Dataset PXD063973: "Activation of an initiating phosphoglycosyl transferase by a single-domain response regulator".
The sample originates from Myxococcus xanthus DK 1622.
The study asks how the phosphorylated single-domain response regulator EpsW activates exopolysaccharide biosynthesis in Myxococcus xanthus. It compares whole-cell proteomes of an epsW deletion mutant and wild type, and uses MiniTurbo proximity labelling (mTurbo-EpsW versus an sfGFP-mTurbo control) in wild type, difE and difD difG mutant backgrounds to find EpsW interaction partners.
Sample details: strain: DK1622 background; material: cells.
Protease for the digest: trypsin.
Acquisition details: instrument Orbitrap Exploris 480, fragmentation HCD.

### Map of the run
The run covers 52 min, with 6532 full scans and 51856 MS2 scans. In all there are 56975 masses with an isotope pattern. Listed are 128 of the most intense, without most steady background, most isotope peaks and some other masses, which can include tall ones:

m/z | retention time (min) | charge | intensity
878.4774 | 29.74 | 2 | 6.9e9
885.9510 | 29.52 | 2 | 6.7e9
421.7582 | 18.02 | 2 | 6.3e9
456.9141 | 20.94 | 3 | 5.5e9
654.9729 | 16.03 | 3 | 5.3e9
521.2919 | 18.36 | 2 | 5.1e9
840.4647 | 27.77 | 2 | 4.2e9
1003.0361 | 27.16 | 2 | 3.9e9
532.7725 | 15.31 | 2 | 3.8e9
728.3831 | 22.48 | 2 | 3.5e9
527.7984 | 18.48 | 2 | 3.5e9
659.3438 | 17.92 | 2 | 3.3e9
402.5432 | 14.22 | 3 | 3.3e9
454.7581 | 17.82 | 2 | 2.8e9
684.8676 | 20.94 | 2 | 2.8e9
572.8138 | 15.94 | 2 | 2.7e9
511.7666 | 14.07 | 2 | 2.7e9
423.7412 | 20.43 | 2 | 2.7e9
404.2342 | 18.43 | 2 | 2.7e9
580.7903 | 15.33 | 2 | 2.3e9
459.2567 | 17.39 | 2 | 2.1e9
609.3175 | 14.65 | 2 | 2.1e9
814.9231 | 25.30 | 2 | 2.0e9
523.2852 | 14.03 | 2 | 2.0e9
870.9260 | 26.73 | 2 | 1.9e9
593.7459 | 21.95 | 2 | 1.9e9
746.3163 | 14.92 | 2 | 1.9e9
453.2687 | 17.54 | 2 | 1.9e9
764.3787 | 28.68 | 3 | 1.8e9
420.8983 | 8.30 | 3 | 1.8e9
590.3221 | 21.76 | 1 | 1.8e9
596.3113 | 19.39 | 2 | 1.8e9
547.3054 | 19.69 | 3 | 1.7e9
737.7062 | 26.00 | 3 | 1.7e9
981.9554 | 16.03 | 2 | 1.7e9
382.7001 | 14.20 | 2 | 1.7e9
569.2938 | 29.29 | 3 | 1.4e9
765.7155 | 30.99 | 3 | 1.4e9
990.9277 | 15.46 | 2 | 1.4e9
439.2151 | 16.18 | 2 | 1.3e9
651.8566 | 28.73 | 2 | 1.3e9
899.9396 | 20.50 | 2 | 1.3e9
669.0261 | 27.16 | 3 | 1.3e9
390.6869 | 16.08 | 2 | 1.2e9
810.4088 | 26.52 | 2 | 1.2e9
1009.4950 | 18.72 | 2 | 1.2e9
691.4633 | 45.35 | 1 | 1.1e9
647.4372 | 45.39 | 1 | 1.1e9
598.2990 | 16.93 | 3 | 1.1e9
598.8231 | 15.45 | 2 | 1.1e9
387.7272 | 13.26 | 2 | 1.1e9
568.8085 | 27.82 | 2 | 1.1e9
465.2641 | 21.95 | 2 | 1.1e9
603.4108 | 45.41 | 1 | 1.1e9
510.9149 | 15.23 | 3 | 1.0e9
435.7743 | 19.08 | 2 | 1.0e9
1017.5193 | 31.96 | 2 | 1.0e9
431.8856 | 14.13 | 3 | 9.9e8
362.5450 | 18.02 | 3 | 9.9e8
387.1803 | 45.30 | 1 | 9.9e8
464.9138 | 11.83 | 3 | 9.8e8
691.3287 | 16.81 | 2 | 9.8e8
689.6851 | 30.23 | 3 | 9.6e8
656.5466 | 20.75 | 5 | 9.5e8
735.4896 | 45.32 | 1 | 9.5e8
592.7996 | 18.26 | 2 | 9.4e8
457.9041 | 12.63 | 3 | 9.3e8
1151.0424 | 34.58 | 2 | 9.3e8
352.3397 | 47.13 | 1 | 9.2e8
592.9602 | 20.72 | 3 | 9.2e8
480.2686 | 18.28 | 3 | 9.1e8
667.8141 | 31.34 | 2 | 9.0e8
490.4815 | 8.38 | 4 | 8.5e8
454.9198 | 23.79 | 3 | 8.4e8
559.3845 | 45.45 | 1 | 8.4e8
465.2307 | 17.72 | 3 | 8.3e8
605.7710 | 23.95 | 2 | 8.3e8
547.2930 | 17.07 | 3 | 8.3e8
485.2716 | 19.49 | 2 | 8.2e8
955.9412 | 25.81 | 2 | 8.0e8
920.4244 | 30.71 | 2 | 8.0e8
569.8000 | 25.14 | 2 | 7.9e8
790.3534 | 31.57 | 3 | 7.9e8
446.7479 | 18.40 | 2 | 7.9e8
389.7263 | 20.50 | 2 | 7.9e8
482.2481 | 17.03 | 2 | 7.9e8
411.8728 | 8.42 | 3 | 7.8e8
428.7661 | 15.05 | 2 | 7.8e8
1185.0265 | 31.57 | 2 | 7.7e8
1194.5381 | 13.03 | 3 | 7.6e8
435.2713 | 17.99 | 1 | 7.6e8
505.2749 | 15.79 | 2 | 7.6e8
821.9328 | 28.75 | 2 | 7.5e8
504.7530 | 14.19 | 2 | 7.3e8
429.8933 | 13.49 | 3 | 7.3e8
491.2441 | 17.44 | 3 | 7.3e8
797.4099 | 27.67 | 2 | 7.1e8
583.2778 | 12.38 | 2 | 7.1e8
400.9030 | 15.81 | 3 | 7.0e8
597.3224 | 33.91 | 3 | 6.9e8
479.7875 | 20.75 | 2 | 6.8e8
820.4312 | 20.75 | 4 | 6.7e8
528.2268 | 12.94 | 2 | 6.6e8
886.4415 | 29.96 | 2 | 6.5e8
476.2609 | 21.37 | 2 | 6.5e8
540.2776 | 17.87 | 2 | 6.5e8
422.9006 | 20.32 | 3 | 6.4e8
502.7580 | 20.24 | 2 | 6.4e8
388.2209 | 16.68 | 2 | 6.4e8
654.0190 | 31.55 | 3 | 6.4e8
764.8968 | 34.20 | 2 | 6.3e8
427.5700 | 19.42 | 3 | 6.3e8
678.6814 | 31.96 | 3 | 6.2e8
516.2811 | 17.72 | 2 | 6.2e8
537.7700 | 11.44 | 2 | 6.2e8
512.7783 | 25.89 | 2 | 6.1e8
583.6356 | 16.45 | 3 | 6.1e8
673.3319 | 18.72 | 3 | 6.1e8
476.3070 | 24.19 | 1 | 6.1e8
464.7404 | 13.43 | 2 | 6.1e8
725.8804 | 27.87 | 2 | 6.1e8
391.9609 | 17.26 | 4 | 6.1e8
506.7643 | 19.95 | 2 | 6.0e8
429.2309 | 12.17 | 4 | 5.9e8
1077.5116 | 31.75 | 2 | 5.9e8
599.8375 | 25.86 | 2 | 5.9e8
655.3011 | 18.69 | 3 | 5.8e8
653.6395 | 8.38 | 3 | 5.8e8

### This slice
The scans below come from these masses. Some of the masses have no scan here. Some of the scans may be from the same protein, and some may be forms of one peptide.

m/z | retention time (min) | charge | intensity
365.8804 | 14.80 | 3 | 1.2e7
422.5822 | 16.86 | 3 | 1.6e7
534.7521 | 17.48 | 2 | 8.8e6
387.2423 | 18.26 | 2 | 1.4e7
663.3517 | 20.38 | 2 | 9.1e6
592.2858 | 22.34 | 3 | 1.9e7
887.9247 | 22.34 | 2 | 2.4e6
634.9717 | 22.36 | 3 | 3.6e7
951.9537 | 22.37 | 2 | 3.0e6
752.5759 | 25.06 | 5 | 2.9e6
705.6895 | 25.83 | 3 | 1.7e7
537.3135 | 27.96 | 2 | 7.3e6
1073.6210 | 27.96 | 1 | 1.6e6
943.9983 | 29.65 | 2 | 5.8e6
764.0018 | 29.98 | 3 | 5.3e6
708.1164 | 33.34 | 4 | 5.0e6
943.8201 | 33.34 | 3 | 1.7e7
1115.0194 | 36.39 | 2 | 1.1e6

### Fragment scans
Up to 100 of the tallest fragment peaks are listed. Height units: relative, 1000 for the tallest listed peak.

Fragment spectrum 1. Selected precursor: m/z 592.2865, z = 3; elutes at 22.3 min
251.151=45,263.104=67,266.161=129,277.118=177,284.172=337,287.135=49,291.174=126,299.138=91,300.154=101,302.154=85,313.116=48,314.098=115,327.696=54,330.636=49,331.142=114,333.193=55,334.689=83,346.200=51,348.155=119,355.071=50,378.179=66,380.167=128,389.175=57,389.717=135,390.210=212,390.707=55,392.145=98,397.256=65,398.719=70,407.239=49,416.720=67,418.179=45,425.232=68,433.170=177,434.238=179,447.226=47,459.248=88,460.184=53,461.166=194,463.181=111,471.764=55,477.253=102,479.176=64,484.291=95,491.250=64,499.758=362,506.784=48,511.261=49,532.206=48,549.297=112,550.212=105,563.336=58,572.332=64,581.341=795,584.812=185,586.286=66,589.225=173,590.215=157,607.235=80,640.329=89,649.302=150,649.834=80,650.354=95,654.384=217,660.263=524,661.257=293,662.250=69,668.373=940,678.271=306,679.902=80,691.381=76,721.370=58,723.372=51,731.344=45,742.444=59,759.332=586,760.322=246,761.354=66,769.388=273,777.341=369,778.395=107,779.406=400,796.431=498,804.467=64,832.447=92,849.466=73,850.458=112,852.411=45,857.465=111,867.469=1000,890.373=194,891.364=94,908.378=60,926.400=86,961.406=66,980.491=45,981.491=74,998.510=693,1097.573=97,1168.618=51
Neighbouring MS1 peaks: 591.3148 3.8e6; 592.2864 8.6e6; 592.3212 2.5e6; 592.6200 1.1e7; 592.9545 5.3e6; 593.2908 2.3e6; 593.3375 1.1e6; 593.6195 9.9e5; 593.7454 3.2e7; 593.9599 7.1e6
Possible peptides: {"QSDFEAVMAQSPSLHK": 0.99}
Source protein: Cyclic nucleotide-binding domain protein (MXAN_6248, Q1CYZ6)
Annotation:
- 284.172: y2 +HK
- 397.256: y3 +L
- 484.291: y4 +S
- 581.341: y5 +P
- 291.174: y5++
- 668.373: y6 +S
- 334.689: y6++
- 796.431: y7 +Q
- 398.719: y7++
- 867.469: y8 +A
- 434.238: y8++
- 998.510: y9 +M
- 499.758: y9++
- 1097.573: y10 +V
- 549.297: y10++
- 1168.618: y11 +A
- 584.812: y11++
- 607.235: b5
- 678.271: b6 +A
- 777.341: b7 +V
- 908.378: b8 +M
- 266.161: y2-H2O
- 779.406: y7-NH3
- 389.717: y7-H2O++
- 390.210: y7-NH3++
- 849.466: y8-H2O
- 425.232: y8-H2O++
- 980.491: y9-H2O
- 981.491: y9-NH3
- 491.250: y9-NH3++
- 640.329: y12-H2O++
- 313.116: b3-H2O
- 314.098: b3-NH3
- 460.184: b4-H2O
- 461.166: b4-NH3
- 589.225: b5-H2O
- 590.215: b5-NH3
- 660.263: b6-H2O
- 759.332: b7-H2O
- 760.322: b7-NH3
- 890.373: b8-H2O
- 961.406: b9-H2O
- 586.286: precursor-H2O+++
- 251.151: int. LH
- 263.104: int. DF
- 277.118: int. FE
- 287.135: int. AQS
- 300.154: int. EAV
- 302.154: int. AVM
- 331.142: int. MAQ
- 348.155: int. FEA
- 392.145: int. DFE
- 447.226: int. FEAV
- 463.181: int. DFEA
- 479.176: int. SDFE

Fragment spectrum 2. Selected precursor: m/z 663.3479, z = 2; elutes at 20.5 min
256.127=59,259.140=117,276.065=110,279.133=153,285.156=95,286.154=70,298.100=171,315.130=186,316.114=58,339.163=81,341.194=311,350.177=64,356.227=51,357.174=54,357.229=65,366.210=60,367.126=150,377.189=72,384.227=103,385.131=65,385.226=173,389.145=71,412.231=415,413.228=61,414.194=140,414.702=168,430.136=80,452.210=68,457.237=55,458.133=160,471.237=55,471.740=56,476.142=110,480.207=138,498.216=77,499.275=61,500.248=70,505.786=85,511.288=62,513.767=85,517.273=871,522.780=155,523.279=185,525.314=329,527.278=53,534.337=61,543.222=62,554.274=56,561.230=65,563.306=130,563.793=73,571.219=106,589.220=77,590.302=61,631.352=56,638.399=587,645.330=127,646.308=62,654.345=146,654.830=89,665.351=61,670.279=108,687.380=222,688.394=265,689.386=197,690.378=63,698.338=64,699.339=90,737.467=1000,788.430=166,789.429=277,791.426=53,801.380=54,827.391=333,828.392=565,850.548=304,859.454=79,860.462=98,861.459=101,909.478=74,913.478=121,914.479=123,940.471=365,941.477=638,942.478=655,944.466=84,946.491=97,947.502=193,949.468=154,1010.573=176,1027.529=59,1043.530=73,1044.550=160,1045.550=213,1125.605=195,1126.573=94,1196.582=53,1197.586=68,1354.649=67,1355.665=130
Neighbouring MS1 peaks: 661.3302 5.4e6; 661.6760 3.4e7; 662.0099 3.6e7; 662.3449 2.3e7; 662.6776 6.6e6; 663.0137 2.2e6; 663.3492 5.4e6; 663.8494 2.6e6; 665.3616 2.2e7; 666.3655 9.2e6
Possible peptides: {"EADC(cam)IVLIAHGK": 0.99}
Source protein: Cyclic nucleotide-binding domain protein (MXAN_6248, Q1CYZ6)
Annotation:
- 341.194: y3 +HGK
- 412.231: y4 +A
- 525.314: y5 +I
- 638.399: y6 +L
- 737.467: y7 +V
- 850.548: y8 +I
- 1010.573: y9 +C(cam)
- 505.786: y9++
- 1125.605: y10 +D
- 563.306: y10++
- 316.114: b3 +EAD
- 476.142: b4 +C(cam)
- 589.220: b5 +I
- 801.380: b7 +VL
- 914.479: b8 +I
- 590.302: b11++ +AHG
- 298.100: b3-H2O
- 458.133: b4-H2O
- 571.219: b5-H2O
- 670.279: b6-H2O
- 561.230: a5
- 654.345: precursor-H2O++
- 654.830: precursor-NH3++
- 389.145: int. DC(cam)I

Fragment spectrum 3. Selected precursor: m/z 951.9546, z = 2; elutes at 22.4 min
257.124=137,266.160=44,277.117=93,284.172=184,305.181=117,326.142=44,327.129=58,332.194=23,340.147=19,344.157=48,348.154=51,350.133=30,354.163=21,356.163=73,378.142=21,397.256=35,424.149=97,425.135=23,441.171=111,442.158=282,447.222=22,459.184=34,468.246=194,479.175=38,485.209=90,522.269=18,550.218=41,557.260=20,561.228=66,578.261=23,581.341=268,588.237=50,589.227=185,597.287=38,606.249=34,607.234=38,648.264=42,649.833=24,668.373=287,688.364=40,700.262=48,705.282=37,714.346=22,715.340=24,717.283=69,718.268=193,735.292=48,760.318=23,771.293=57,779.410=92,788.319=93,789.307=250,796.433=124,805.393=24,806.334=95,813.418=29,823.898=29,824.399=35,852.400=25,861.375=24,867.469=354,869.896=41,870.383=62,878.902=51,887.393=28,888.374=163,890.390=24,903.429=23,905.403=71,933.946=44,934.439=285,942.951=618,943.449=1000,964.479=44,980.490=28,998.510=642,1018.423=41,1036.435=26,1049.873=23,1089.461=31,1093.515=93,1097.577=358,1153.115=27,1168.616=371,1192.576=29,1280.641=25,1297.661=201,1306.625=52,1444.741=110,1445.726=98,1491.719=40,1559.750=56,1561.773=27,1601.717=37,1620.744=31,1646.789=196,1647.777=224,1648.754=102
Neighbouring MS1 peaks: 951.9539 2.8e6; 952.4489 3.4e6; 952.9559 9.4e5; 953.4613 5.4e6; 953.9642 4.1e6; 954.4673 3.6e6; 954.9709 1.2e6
Relative to scan 1, the neutral mass is about 128.06 Da heavier. Recurring here: that scan's y3, y5, y6, y7, y8, y9, y10 and y11. Moved by the same mass: scan 1's b5 to 735.292 (b6 here), b6 to 806.334 (b7 here), b7 to 905.403 (b8 here), b8 to 1036.435 (b9 here).
Possible peptides: {"QQSDFEAVMAQSPSLHK": 0.99}
Source protein: Cyclic nucleotide-binding domain protein (MXAN_6248, Q1CYZ6)
Annotation:
- 284.172: y2 +HK
- 397.256: y3 +L
- 581.341: y5 +PS
- 668.373: y6 +S
- 796.433: y7 +Q
- 867.469: y8 +A
- 998.510: y9 +M
- 1097.577: y10 +V
- 1168.616: y11 +A
- 1297.661: y12 +E
- 1559.750: y14 +DF
- 1646.789: y15 +S
- 823.898: y15++
- 257.124: b2 +QQ
- 344.157: b3 +S
- 459.184: b4 +D
- 606.249: b5 +F
- 735.292: b6 +E
- 806.334: b7 +A
- 905.403: b8 +V
- 1036.435: b9 +M
- 878.902: b16++
- 266.160: y2-H2O
- 779.410: y7-NH3
- 980.490: y9-H2O
- 1280.641: y12-NH3
- 327.129: b3-NH3
- 441.171: b4-H2O
- 442.158: b4-NH3
- 588.237: b5-H2O
- 589.227: b5-NH3
- 717.283: b6-H2O
- 718.268: b6-NH3
- 788.319: b7-H2O
- 789.307: b7-NH3
- 887.393: b8-H2O
- 888.374: b8-NH3
- 1018.423: b9-H2O
- 1089.461: b10-H2O
- 1601.717: b15-H2O
- 869.896: b16-H2O++
- 870.383: b16-NH3++
- 578.261: a5
- 942.951: precursor-H2O++
- 943.449: precursor-NH3++
- 277.117: int. FE
- 348.154: int. FEA
- 350.133: int. SDF
- 447.222: int. FEAV
- 479.175: int. SDFE
- 824.399: y15++ M+1

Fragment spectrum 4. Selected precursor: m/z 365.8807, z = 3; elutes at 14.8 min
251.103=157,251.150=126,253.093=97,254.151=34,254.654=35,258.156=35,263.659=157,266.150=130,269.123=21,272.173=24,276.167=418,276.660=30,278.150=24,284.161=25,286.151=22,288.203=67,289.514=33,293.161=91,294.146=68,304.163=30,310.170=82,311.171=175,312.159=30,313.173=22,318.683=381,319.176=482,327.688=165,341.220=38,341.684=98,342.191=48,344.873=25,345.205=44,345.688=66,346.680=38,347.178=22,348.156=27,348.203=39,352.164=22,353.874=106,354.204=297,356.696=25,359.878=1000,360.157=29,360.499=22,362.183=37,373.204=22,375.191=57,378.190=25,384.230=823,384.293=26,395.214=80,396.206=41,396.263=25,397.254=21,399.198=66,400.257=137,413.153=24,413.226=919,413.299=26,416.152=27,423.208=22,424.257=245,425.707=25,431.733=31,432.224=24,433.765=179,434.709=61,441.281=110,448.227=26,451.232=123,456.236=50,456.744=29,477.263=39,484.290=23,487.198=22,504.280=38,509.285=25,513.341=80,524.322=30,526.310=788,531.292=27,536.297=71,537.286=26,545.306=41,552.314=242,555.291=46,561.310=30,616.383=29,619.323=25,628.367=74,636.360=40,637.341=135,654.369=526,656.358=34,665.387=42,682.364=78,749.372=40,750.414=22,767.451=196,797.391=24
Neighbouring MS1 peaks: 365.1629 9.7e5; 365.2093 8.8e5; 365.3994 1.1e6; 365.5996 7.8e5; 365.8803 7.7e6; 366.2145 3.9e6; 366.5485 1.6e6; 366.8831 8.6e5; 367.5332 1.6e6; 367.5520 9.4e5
Possible peptides: {"QTVLQIHTR": 0.99}
Source protein: Cyclic nucleotide-binding domain protein (MXAN_6248, Q1CYZ6)
Annotation:
- 276.167: y2 +TR
- 413.226: y3 +H
- 526.310: y4 +I
- 263.659: y4++
- 654.369: y5 +Q
- 327.688: y5++
- 767.451: y6 +L
- 384.230: y6++
- 433.765: y7++ +V
- 289.514: y7+++
- 484.290: y8++ +T
- 258.156: y2-H2O
- 395.214: y3-H2O
- 509.285: y4-NH3
- 254.654: y4-H2O++
- 636.360: y5-H2O
- 637.341: y5-NH3
- 318.683: y5-H2O++
- 319.176: y5-NH3++
- 311.171: b3-H2O
- 312.159: b3-NH3
- 424.257: b4-H2O
- 552.314: b5-H2O
- 359.878: precursor-H2O+++
- 251.150: int. IH
- 341.220: int. VLQ

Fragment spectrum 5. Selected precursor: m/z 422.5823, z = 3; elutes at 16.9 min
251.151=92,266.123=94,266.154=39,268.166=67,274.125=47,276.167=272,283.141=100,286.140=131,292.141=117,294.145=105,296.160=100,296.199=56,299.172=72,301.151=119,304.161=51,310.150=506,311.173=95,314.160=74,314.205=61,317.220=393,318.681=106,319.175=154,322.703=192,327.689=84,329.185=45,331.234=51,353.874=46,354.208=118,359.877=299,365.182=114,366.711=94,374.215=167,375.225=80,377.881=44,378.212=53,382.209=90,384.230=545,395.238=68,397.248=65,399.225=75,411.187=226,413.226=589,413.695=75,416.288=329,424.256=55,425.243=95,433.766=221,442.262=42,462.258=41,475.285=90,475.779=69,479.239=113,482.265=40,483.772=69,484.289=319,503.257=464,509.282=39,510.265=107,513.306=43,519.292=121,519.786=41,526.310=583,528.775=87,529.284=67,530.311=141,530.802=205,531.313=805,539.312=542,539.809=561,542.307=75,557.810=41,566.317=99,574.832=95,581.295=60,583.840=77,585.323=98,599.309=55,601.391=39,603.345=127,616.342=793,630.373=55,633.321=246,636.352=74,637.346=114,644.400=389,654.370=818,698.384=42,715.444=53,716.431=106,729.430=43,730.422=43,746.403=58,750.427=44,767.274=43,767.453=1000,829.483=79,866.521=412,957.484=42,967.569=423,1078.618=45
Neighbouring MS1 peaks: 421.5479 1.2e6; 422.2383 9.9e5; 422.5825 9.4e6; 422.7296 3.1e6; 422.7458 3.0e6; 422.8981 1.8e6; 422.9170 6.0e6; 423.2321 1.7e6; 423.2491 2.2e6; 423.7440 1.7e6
Against scan 4, this peptide measures about 170.10 Da heavier. Shared peaks include scan 4's y3, y4, y5, y5++, y6, y6++, y7++ and y8++.
Possible peptides: {"VAQTVLQIHTR": 0.99}
Source protein: Cyclic nucleotide-binding domain protein (MXAN_6248, Q1CYZ6)
Annotation:
- 276.167: y2 +TR
- 413.226: y3 +H
- 526.310: y4 +I
- 654.370: y5 +Q
- 327.689: y5++
- 767.453: y6 +L
- 384.230: y6++
- 866.521: y7 +V
- 433.766: y7++
- 967.569: y8 +T
- 484.289: y8++
- 583.840: y10++ +AQ
- 299.172: b3 +VAQ
- 509.282: y4-NH3
- 637.346: y5-NH3
- 318.681: y5-H2O++
- 319.175: y5-NH3++
- 750.427: y6-NH3
- 375.225: y6-H2O++
- 475.285: y8-H2O++
- 475.779: y8-NH3++
- 539.312: y9-H2O++
- 539.809: y9-NH3++
- 574.832: y10-H2O++
- 382.209: b4-H2O
- 482.265: b5-NH3
- 251.151: int. IH
- 283.141: int. AQT-H2O
- 301.151: int. AQT
- 311.173: int. QTV-H2O
- 329.185: int. QTV

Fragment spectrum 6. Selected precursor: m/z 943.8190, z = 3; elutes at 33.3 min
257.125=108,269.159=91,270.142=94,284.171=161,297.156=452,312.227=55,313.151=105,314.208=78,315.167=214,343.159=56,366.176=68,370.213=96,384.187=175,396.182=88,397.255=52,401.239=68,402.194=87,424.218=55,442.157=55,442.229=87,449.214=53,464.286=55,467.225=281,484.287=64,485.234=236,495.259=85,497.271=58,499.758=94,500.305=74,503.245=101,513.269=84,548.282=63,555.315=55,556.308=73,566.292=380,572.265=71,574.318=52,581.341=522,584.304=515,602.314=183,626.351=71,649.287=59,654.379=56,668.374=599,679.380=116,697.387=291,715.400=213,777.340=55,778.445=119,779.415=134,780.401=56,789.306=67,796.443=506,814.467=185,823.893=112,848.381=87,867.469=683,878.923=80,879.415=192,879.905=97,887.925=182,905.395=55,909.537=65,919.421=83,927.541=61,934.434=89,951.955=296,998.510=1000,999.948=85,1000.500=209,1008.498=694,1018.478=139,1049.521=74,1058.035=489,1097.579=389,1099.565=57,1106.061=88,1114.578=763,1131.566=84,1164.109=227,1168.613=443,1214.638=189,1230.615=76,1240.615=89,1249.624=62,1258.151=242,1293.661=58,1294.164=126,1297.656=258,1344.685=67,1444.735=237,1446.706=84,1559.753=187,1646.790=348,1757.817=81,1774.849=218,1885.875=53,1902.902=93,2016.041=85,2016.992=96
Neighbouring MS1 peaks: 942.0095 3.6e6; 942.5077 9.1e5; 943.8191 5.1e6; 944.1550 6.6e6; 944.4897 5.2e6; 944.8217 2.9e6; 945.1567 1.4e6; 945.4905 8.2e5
Against scan 3, this peptide measures about 926.54 Da heavier. Shared peaks include that scan's y8, y9, y10, y11, y12, y14, y15 and y15++.
Possible peptides: {"AATASTVLVLQQSDFEAVMAQSPSLHK": 0.99}
Source protein: Cyclic nucleotide-binding domain protein (MXAN_6248, Q1CYZ6)
Annotation:
- 284.171: y2 +HK
- 397.255: y3 +L
- 484.287: y4 +S
- 581.341: y5 +P
- 668.374: y6 +S
- 796.443: y7 +Q
- 867.469: y8 +A
- 998.510: y9 +M
- 499.758: y9++
- 1097.579: y10 +V
- 1168.613: y11 +A
- 1297.656: y12 +E
- 1444.735: y13 +F
- 1559.753: y14 +D
- 1646.790: y15 +S
- 823.893: y15++
- 1774.849: y16 +Q
- 887.925: y16++
- 1902.902: y17 +Q
- 951.955: y17++
- 1008.498: y18++ +L
- 1058.035: y19++ +V
- 1114.578: y20++ +L
- 1164.109: y21++ +V
- 1214.638: y22++ +T
- 1258.151: y23++ +S
- 1293.661: y24++ +A
- 315.167: b4
- 402.194: b5 +S
- 503.245: b6 +T
- 602.314: b7 +V
- 715.400: b8 +L
- 814.467: b9 +V
- 927.541: b10 +L
- 779.415: y7-NH3
- 1757.817: y16-NH3
- 878.923: y16-H2O++
- 879.415: y16-NH3++
- 1885.875: y17-NH3
- 1049.521: y19-NH3++
- 1106.061: y20-NH3++
- 1249.624: y23-NH3++
- 297.156: b4-H2O
- 384.187: b5-H2O
- 485.234: b6-H2O
- 584.304: b7-H2O
- 697.387: b8-H2O
- 909.537: b10-H2O
- 2016.992: b20-NH3
- 574.318: a7
- 257.125: int. QQ
- 312.227: int. VLV
- 313.151: int. QSP
- 314.208: int. TVL
- 401.239: int. STVL
- 1294.164: y24++ M+1

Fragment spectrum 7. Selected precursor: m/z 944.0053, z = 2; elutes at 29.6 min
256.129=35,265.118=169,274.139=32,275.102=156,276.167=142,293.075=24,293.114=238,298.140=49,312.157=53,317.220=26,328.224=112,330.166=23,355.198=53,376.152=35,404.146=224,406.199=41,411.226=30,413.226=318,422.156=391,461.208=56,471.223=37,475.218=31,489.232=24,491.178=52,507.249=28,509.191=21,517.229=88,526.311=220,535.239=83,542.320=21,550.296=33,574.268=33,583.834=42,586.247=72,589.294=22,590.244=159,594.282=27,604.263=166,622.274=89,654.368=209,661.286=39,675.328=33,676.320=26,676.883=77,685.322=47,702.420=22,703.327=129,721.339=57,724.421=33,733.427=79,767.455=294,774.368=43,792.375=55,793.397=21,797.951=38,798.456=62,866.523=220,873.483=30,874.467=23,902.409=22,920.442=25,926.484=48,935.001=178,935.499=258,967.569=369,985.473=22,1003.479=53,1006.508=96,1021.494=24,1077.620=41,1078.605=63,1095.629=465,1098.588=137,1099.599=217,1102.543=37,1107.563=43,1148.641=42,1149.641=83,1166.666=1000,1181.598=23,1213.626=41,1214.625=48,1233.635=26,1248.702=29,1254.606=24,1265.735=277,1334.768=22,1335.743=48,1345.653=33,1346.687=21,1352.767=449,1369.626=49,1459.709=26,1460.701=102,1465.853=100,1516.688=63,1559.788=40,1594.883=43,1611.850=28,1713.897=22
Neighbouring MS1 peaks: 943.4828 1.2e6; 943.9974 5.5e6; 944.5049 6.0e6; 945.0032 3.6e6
Compared with scan 5, the neutral mass is about 621.27 Da heavier. The peaks in common include that scan's y2, y3, y4, y5, y6, y7, y8 and y10++. Shifted by that mass: scan 5's b3 to 920.442 (b8 here).
Possible peptides: {"EYELSVAQTVLQIHTR": 0.99}
Source protein: Cyclic nucleotide-binding domain protein (MXAN_6248, Q1CYZ6)
Annotation:
- 276.167: y2 +TR
- 413.226: y3 +H
- 526.311: y4 +I
- 654.368: y5 +Q
- 767.455: y6 +L
- 866.523: y7 +V
- 967.569: y8 +T
- 1095.629: y9 +Q
- 1166.666: y10 +A
- 583.834: y10++
- 1265.735: y11 +V
- 1352.767: y12 +S
- 676.883: y12++
- 1465.853: y13 +L
- 733.427: y13++
- 1594.883: y14 +E
- 797.951: y14++
- 293.114: b2 +EY
- 422.156: b3 +E
- 535.239: b4 +L
- 622.274: b5 +S
- 721.339: b6 +V
- 792.375: b7 +A
- 920.442: b8 +Q
- 1021.494: b9 +T
- 1233.635: b11 +VL
- 1611.850: b14 +QIH
- 1077.620: y9-H2O
- 1078.605: y9-NH3
- 1149.641: y10-NH3
- 1248.702: y11-NH3
- 1334.768: y12-H2O
- 1335.743: y12-NH3
- 724.421: y13-H2O++
- 275.102: b2-H2O
- 404.146: b3-H2O
- 517.229: b4-H2O
- 604.263: b5-H2O
- 703.327: b6-H2O
- 774.368: b7-H2O
- 1003.479: b9-H2O
- 1102.543: b10-H2O
- 265.118: a2
- 507.249: a4
- 935.001: precursor-H2O++
- 935.499: precursor-NH3++
- 312.157: int. ELS-H2O
- 330.166: int. ELS
- 406.199: int. YEL
- 798.456: y14++ M+1

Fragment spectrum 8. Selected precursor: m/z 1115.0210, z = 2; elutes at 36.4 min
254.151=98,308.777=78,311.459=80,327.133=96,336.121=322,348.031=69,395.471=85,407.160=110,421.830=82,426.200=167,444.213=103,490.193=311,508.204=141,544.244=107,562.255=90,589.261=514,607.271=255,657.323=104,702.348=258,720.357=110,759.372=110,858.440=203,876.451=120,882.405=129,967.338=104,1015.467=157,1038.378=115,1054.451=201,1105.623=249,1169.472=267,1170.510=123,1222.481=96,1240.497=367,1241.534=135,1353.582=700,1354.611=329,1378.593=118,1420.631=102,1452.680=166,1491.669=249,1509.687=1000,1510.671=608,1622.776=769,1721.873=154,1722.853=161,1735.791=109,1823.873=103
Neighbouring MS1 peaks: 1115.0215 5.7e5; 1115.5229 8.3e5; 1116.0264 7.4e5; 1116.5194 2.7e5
Possible peptides: {"YGDATVLGVLADGDHYSYEAL": 0.99}
Source protein: Cyclic nucleotide-binding domain protein (MXAN_6248, Q1CYZ6)
Annotation:
- 882.405: y7
- 1054.451: y9 +GD
- 1169.472: y10 +D
- 1240.497: y11 +A
- 1353.582: y12 +L
- 1452.680: y13 +V
- 1509.687: y14 +G
- 1622.776: y15 +L
- 336.121: b3 +YGD
- 407.160: b4 +A
- 508.204: b5 +T
- 607.271: b6 +V
- 720.357: b7 +L
- 876.451: b9 +GV
- 1222.481: y11-H2O
- 1491.669: y14-H2O
- 490.193: b5-H2O
- 589.261: b6-H2O
- 702.348: b7-H2O
- 759.372: b8-H2O
- 858.440: b9-H2O

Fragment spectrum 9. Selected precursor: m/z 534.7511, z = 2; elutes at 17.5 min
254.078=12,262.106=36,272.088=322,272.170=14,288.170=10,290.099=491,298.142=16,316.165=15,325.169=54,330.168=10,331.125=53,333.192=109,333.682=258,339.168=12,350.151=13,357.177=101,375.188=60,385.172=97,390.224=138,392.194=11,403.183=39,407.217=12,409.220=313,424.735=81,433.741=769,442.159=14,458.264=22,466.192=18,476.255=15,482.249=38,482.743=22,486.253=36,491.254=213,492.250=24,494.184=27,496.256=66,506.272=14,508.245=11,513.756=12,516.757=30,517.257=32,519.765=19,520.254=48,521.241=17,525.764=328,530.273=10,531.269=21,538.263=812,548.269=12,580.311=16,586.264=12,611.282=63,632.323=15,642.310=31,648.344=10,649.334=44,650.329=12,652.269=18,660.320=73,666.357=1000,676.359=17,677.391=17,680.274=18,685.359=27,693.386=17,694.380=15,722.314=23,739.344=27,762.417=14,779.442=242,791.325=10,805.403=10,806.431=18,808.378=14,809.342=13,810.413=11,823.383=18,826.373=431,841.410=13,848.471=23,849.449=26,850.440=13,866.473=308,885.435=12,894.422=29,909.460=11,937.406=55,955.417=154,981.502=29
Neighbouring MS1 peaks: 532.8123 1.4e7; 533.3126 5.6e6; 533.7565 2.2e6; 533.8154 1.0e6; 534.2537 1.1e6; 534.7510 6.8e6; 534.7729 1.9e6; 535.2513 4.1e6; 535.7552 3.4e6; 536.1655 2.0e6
Possible peptides: {"LESQDYWK": 0.90}
Source protein: Cyclic nucleotide-binding domain protein (MXAN_6248, Q1CYZ6)
Annotation:
- 333.192: y2 +WK
- 496.256: y3 +Y
- 611.282: y4 +D
- 739.344: y5 +Q
- 826.373: y6 +S
- 955.417: y7 +E
- 330.168: b3 +LES
- 316.165: y2-NH3
- 722.314: y5-NH3
- 809.342: y6-NH3
- 937.406: y7-H2O

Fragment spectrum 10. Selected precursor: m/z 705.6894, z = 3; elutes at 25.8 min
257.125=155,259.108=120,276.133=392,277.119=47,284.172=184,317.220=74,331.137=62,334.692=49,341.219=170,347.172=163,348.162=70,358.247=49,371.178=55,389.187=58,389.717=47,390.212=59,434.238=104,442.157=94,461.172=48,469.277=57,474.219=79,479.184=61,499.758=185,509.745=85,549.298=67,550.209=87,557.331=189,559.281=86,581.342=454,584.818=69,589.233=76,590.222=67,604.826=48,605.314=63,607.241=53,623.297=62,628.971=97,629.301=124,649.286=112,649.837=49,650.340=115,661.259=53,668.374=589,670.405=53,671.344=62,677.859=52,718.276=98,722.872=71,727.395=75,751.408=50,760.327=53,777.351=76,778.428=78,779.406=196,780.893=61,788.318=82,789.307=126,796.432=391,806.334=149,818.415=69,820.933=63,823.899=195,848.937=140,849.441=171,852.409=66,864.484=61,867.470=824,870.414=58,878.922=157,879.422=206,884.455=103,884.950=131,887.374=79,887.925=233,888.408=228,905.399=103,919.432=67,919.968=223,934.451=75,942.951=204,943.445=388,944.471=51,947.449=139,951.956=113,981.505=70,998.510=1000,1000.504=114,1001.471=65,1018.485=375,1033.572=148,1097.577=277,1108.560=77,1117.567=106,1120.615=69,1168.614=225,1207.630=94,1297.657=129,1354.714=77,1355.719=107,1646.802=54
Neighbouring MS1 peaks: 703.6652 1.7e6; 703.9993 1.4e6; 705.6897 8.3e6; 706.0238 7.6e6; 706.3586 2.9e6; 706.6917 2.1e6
Compared with scan 3, this peptide measures about 212.15 Da heavier. Recurring here: scan 3's y7, y8, y9, y10, y11, y12, y15 and y15++. Moved by the same mass: that scan's b2 to 469.277 (b4 here), b4 to 671.344 (b6 here), b5 to 818.415 (b7 here), b6 to 947.449 (b8 here), b7 to 1018.485 (b9 here).
Possible peptides: {"VLQQSDFEAVMAQSPSLHK": 0.99}
Source protein: Cyclic nucleotide-binding domain protein (MXAN_6248, Q1CYZ6)
Annotation:
- 284.172: y2 +HK
- 581.342: y5 +PSL
- 668.374: y6 +S
- 334.692: y6++
- 796.432: y7 +Q
- 867.470: y8 +A
- 434.238: y8++
- 998.510: y9 +M
- 499.758: y9++
- 1097.577: y10 +V
- 549.298: y10++
- 1168.614: y11 +A
- 584.818: y11++
- 1297.657: y12 +E
- 722.872: y13++ +F
- 1646.802: y15 +SD
- 823.899: y15++
- 887.925: y16++ +Q
- 951.956: y17++ +Q
- 341.219: b3 +VLQ
- 469.277: b4 +Q
- 671.344: b6 +SD
- 818.415: b7 +F
- 947.449: b8 +E
- 1018.485: b9 +A
- 1117.567: b10 +V
- 778.428: y7-H2O
- 779.406: y7-NH3
- 389.717: y7-H2O++
- 390.212: y7-NH3++
- 878.922: y16-H2O++
- 879.422: y16-NH3++
- 942.951: y17-H2O++
- 943.445: y17-NH3++
- 1001.471: b9-NH3
- 257.125: int. QQ
- 259.108: int. FE-H2O
- 277.119: int. FE

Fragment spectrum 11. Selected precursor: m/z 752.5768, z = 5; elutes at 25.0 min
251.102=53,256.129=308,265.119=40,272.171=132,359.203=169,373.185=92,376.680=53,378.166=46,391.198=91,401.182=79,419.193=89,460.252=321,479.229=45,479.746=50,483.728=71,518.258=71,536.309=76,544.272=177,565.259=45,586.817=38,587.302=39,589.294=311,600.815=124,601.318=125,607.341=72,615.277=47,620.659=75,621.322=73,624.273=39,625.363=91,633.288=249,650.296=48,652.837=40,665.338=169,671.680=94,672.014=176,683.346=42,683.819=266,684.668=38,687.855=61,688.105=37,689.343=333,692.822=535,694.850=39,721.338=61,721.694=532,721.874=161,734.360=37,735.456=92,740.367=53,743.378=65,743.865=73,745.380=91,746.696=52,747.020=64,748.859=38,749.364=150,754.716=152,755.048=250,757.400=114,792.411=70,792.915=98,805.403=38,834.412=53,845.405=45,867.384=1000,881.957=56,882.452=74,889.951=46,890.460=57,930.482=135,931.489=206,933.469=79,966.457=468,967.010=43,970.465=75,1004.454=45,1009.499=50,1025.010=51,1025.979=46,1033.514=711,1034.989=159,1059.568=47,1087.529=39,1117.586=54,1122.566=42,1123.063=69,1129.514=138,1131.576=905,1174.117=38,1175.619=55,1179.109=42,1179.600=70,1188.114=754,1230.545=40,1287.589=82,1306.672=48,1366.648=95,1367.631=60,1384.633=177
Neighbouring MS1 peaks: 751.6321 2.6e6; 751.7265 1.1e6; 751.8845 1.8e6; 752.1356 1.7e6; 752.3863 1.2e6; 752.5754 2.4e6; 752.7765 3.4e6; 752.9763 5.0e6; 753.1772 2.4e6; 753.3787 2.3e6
Possible peptides: {"KKQDTTGQAEIELAAGHTGEPVLPGTYVDYETSPR": 0.99}
Source protein: Cyclic nucleotide-binding domain protein (MXAN_6248, Q1CYZ6)
Annotation:
- 272.171: y2 +PR
- 359.203: y3 +S
- 460.252: y4 +T
- 589.294: y5 +E
- 376.680: y6++ +Y
- 867.384: y7 +D
- 966.457: y8 +V
- 483.728: y8++
- 1129.514: y9 +Y
- 565.259: y9++
- 1230.545: y10 +T
- 1287.589: y11 +G
- 1384.633: y12 +P
- 692.822: y12++
- 749.364: y13++ +L
- 479.746: b9++
- 1087.529: b10 +E
- 544.272: b10++
- 600.815: b11++ +I
- 665.338: b12++ +E
- 721.874: b13++ +L
- 757.400: b14++ +A
- 792.915: b15++ +A
- 889.951: b17++ +GH
- 1033.514: b20++ +TGE
- 689.343: b20+++
- 721.694: b21+++ +P
- 1131.576: b22++ +V
- 754.716: b22+++
- 1188.114: b23++ +L
- 792.411: b23+++
- 1367.631: y12-NH3
- 683.819: y12-H2O++
- 740.367: y13-H2O++
- 1025.010: b20-NH3++
- 1122.566: b22-H2O++
- 1123.063: b22-NH3++
- 1179.109: b23-H2O++
- 1179.600: b23-NH3++
- 1306.672: b26-H2O++
- 256.129: int. PGT
- 265.119: int. TY
- 378.166: int. YVD
- 419.193: int. PGTY
- 518.258: int. PGTYV
- 633.288: int. PGTYVD
- 601.318: b11++ M+1
- 755.048: b22+++ M+1
- 890.460: b17++ M+1

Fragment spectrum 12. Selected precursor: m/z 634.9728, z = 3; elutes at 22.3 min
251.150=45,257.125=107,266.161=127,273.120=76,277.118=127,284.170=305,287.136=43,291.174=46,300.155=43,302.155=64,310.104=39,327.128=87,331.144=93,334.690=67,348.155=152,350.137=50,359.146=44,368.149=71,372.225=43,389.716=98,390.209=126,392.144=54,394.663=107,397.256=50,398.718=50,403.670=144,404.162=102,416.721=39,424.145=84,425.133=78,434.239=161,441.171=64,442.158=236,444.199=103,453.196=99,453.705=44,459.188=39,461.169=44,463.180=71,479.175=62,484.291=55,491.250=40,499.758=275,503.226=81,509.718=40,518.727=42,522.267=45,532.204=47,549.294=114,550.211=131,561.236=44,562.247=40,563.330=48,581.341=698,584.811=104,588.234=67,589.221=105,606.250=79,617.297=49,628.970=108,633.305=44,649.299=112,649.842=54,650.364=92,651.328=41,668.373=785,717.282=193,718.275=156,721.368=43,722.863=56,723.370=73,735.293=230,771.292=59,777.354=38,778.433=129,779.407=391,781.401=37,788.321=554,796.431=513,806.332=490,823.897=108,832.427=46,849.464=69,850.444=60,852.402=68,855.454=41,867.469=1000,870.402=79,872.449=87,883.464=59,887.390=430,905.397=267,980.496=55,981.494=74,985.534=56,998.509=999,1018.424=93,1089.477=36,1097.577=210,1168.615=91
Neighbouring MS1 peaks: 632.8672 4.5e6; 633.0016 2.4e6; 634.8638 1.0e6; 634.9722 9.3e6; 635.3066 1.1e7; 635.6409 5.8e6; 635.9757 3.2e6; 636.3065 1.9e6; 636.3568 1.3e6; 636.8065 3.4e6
The same neutral mass as scan 3, in a different charge state and at about the same time. Shared peaks include that scan's y5, y6, y7, y8, y9, y10, y11 and y15++.
Possible peptides: {"QQSDFEAVMAQSPSLHK": 0.99}
Source protein: Cyclic nucleotide-binding domain protein (MXAN_6248, Q1CYZ6)
Annotation:
- 284.170: y2 +HK
- 397.256: y3 +L
- 484.291: y4 +S
- 581.341: y5 +P
- 291.174: y5++
- 668.373: y6 +S
- 334.690: y6++
- 796.431: y7 +Q
- 398.718: y7++
- 867.469: y8 +A
- 434.239: y8++
- 998.509: y9 +M
- 499.758: y9++
- 1097.577: y10 +V
- 549.294: y10++
- 1168.615: y11 +A
- 584.811: y11++
- 722.863: y13++ +FE
- 823.897: y15++ +SD
- 257.125: b2 +QQ
- 459.188: b4 +SD
- 606.250: b5 +F
- 735.293: b6 +E
- 806.332: b7 +A
- 905.397: b8 +V
- 266.161: y2-H2O
- 563.330: y5-H2O
- 650.364: y6-H2O
- 779.407: y7-NH3
- 389.716: y7-H2O++
- 390.209: y7-NH3++
- 849.464: y8-H2O
- 850.444: y8-NH3
- 980.496: y9-H2O
- 491.250: y9-NH3++
- 327.128: b3-NH3
- 441.171: b4-H2O
- 442.158: b4-NH3
- 589.221: b5-NH3
- 717.282: b6-H2O
- 718.275: b6-NH3
- 788.321: b7-H2O
- 887.390: b8-H2O
- 1018.424: b9-H2O
- 1089.477: b10-H2O
- 628.970: precursor-H2O+++
- 251.150: int. LH
- 277.118: int. FE
- 287.136: int. AQS
- 300.155: int. EAV
- 302.155: int. AVM
- 331.144: int. MAQ
- 348.155: int. FEA
- 350.137: int. SDF
- 392.144: int. DFE
- 463.180: int. DFEA
- 479.175: int. SDFE
- 723.370: y13++ M+1

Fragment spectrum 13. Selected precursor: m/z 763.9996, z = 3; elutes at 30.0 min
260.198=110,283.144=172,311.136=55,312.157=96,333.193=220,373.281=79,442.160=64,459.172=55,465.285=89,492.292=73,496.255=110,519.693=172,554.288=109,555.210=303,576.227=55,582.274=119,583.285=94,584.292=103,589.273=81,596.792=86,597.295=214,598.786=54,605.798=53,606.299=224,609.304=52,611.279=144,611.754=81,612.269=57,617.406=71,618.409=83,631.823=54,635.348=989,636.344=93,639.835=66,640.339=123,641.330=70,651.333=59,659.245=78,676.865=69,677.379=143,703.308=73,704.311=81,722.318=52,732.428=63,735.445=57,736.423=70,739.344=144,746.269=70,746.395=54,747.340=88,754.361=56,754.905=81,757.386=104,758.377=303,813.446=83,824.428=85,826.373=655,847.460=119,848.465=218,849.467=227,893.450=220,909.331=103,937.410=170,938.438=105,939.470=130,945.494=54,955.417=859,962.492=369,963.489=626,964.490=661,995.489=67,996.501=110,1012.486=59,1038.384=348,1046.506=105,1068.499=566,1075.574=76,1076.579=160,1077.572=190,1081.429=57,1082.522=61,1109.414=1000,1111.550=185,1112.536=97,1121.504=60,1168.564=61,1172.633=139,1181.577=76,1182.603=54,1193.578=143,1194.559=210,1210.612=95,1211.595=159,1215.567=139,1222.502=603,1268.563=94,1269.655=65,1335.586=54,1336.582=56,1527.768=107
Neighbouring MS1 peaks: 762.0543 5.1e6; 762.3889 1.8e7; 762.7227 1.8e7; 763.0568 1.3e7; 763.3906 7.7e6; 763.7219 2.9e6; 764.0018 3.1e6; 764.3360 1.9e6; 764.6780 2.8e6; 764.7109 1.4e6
Against scan 9, this peptide measures about 1221.49 Da heavier. Shared peaks include that scan's y2, y3, y4, y5, y6 and y7.
Possible peptides: {"ADGDHYSYEALLESQDYWK": 0.99}
Source protein: Cyclic nucleotide-binding domain protein (MXAN_6248, Q1CYZ6)
Annotation:
- 333.193: y2 +WK
- 496.255: y3 +Y
- 611.279: y4 +D
- 739.344: y5 +Q
- 826.373: y6 +S
- 955.417: y7 +E
- 1068.499: y8 +L
- 1181.577: y9 +L
- 659.245: b6
- 746.269: b7 +S
- 909.331: b8 +Y
- 1038.384: b9 +E
- 519.693: b9++
- 1109.414: b10 +A
- 555.210: b10++
- 1222.502: b11 +L
- 611.754: b11++
- 1335.586: b12 +L
- 722.318: y5-NH3
- 937.410: y7-H2O
- 1081.429: a10
- 1336.582: b12 M+1

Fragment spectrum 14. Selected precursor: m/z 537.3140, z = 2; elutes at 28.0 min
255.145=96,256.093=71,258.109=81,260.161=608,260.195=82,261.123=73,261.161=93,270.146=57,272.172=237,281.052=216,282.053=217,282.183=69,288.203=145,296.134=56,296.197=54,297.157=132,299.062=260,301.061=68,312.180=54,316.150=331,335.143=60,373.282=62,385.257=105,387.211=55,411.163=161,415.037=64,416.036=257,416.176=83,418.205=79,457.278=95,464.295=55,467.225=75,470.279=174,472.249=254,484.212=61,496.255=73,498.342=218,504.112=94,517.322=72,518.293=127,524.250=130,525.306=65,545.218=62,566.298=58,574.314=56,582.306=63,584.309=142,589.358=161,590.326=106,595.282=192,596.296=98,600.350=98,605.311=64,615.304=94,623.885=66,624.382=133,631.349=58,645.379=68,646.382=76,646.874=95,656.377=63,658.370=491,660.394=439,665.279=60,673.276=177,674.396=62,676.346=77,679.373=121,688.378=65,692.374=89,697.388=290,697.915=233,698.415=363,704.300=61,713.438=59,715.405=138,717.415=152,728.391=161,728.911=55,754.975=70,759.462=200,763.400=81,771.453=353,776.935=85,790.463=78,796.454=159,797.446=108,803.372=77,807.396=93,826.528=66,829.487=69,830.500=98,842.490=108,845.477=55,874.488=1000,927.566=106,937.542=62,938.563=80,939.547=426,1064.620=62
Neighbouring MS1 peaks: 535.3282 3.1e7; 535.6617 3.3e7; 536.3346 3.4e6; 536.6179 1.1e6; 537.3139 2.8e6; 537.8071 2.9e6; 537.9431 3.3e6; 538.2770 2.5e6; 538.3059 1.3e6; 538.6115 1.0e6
Possible peptides: {"AATASTVLVLQ": 0.90}
Source protein: Cyclic nucleotide-binding domain protein (MXAN_6248, Q1CYZ6)
Annotation:
- 260.161: y2 +LQ
- 759.462: y7
- 830.500: y8 +A
- 715.405: b8
- 297.157: b4-H2O
- 584.309: b7-H2O
- 697.388: b8-H2O
- 796.454: b9-H2O

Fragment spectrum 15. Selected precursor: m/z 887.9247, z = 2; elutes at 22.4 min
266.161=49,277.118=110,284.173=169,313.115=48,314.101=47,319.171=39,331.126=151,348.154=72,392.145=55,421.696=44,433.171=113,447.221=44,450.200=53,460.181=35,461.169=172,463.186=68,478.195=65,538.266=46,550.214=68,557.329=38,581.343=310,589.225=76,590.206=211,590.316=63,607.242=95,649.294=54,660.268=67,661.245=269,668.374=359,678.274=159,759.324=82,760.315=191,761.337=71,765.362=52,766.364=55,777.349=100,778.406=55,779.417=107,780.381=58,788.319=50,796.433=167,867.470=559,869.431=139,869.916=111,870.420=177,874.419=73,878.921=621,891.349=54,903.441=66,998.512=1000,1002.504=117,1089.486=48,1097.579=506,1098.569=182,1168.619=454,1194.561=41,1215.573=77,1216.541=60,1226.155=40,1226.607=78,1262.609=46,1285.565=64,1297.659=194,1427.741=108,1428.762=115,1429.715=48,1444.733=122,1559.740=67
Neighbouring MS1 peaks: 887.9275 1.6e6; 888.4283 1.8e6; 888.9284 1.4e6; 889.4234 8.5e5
The same neutral mass as scan 1, at another charge and at about the same time. Shared peaks include scan 1's y2, y5, y6, y7, y8, y9, y10 and y11.
Possible peptides: {"QSDFEAVMAQSPSLHK": 0.99}
Source protein: Cyclic nucleotide-binding domain protein (MXAN_6248, Q1CYZ6)
Annotation:
- 284.173: y2 +HK
- 581.343: y5 +PSL
- 668.374: y6 +S
- 796.433: y7 +Q
- 867.470: y8 +A
- 998.512: y9 +M
- 1097.579: y10 +V
- 1168.619: y11 +A
- 1297.659: y12 +E
- 1444.733: y13 +F
- 780.381: y14++ +D
- 331.126: b3 +QSD
- 478.195: b4 +F
- 607.242: b5 +E
- 678.274: b6 +A
- 777.349: b7 +V
- 266.161: y2-H2O
- 313.115: b3-H2O
- 314.101: b3-NH3
- 460.181: b4-H2O
- 461.169: b4-NH3
- 589.225: b5-H2O
- 590.206: b5-NH3
- 660.268: b6-H2O
- 661.245: b6-NH3
- 760.315: b7-NH3
- 450.200: a4
- 878.921: precursor-H2O++
- 277.118: int. FE
- 348.154: int. FEA
- 392.145: int. DFE
- 463.186: int. DFEA

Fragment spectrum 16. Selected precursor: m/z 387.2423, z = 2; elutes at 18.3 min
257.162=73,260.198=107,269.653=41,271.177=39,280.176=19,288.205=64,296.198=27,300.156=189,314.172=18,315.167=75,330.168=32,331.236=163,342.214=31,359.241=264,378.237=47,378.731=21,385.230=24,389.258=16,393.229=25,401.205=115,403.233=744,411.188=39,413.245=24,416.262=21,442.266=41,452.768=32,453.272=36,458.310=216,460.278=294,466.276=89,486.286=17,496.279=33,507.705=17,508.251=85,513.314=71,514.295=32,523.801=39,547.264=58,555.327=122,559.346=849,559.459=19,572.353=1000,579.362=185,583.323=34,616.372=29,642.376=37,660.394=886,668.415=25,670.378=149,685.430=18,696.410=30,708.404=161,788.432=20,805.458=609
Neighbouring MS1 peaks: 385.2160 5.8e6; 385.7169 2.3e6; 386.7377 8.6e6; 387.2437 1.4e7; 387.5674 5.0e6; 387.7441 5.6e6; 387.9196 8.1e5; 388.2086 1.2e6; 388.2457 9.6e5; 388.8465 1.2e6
Possible peptides: {"LTVEALK": 0.90}
Source protein: Cyclic nucleotide-binding domain protein (MXAN_6248, Q1CYZ6)
Annotation:
- 260.198: y2 +LK
- 331.236: y3 +A
- 460.278: y4 +E
- 559.346: y5 +V
- 280.176: y5++
- 660.394: y6 +T
- 442.266: y4-H2O
- 296.198: b3-H2O
- 496.279: b5-H2O
- 378.237: precursor-H2O++
- 378.731: precursor-NH3++
- 300.156: int. VEA
- 314.172: int. EAL
- 330.168: int. TVE
- 401.205: int. TVEA
Probably co-isolated: IAAVPEIYKR, charge 3, m/z 387.23; its peaks: y3 466.276, y4 579.362, y5 708.404, y6 805.458

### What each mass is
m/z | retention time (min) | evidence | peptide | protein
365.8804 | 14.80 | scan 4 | QTVLQIHTR | Cyclic nucleotide-binding domain protein (Q1CYZ6)
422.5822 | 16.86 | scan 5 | VAQTVLQIHTR | Cyclic nucleotide-binding domain protein (Q1CYZ6)
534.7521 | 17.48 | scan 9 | LESQDYWK | Cyclic nucleotide-binding domain protein (Q1CYZ6)
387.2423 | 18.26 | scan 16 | LTVEALK | Cyclic nucleotide-binding domain protein (Q1CYZ6)
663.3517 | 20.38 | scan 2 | EADC(cam)IVLIAHGK | Cyclic nucleotide-binding domain protein (Q1CYZ6)
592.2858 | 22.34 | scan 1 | QSDFEAVMAQSPSLHK | Cyclic nucleotide-binding domain protein (Q1CYZ6)
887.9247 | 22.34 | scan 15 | QSDFEAVMAQSPSLHK | Cyclic nucleotide-binding domain protein (Q1CYZ6)
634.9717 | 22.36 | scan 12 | QQSDFEAVMAQSPSLHK | Cyclic nucleotide-binding domain protein (Q1CYZ6)
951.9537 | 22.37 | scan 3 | QQSDFEAVMAQSPSLHK | Cyclic nucleotide-binding domain protein (Q1CYZ6)
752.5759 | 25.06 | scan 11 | KKQDTTGQAEIELAAGHTGEPVLPGTYVDYETSPR | Cyclic nucleotide-binding domain protein (Q1CYZ6)
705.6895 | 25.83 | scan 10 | VLQQSDFEAVMAQSPSLHK | Cyclic nucleotide-binding domain protein (Q1CYZ6)
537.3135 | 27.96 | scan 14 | AATASTVLVLQ | Cyclic nucleotide-binding domain protein (Q1CYZ6)
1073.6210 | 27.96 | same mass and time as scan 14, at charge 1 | AATASTVLVLQ | Cyclic nucleotide-binding domain protein (Q1CYZ6)
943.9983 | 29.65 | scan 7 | EYELSVAQTVLQIHTR | Cyclic nucleotide-binding domain protein (Q1CYZ6)
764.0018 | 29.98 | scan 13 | ADGDHYSYEALLESQDYWK | Cyclic nucleotide-binding domain protein (Q1CYZ6)
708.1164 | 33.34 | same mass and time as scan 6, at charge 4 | AATASTVLVLQQSDFEAVMAQSPSLHK | Cyclic nucleotide-binding domain protein (Q1CYZ6)
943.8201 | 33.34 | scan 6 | AATASTVLVLQQSDFEAVMAQSPSLHK | Cyclic nucleotide-binding domain protein (Q1CYZ6)
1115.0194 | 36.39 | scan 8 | YGDATVLGVLADGDHYSYEAL | Cyclic nucleotide-binding domain protein (Q1CYZ6)

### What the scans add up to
- Scans 1, 2, 3, 4, 5, 6, 7, 8, 9, 10, 11, 12, 13, 14, 15 and 16: 14 peptides of Cyclic nucleotide-binding domain protein (MXAN_6248, Q1CYZ6). These scans cover residues 128-139, 148-176, 181-207, 218-268 and 286-292 of its 469 residues.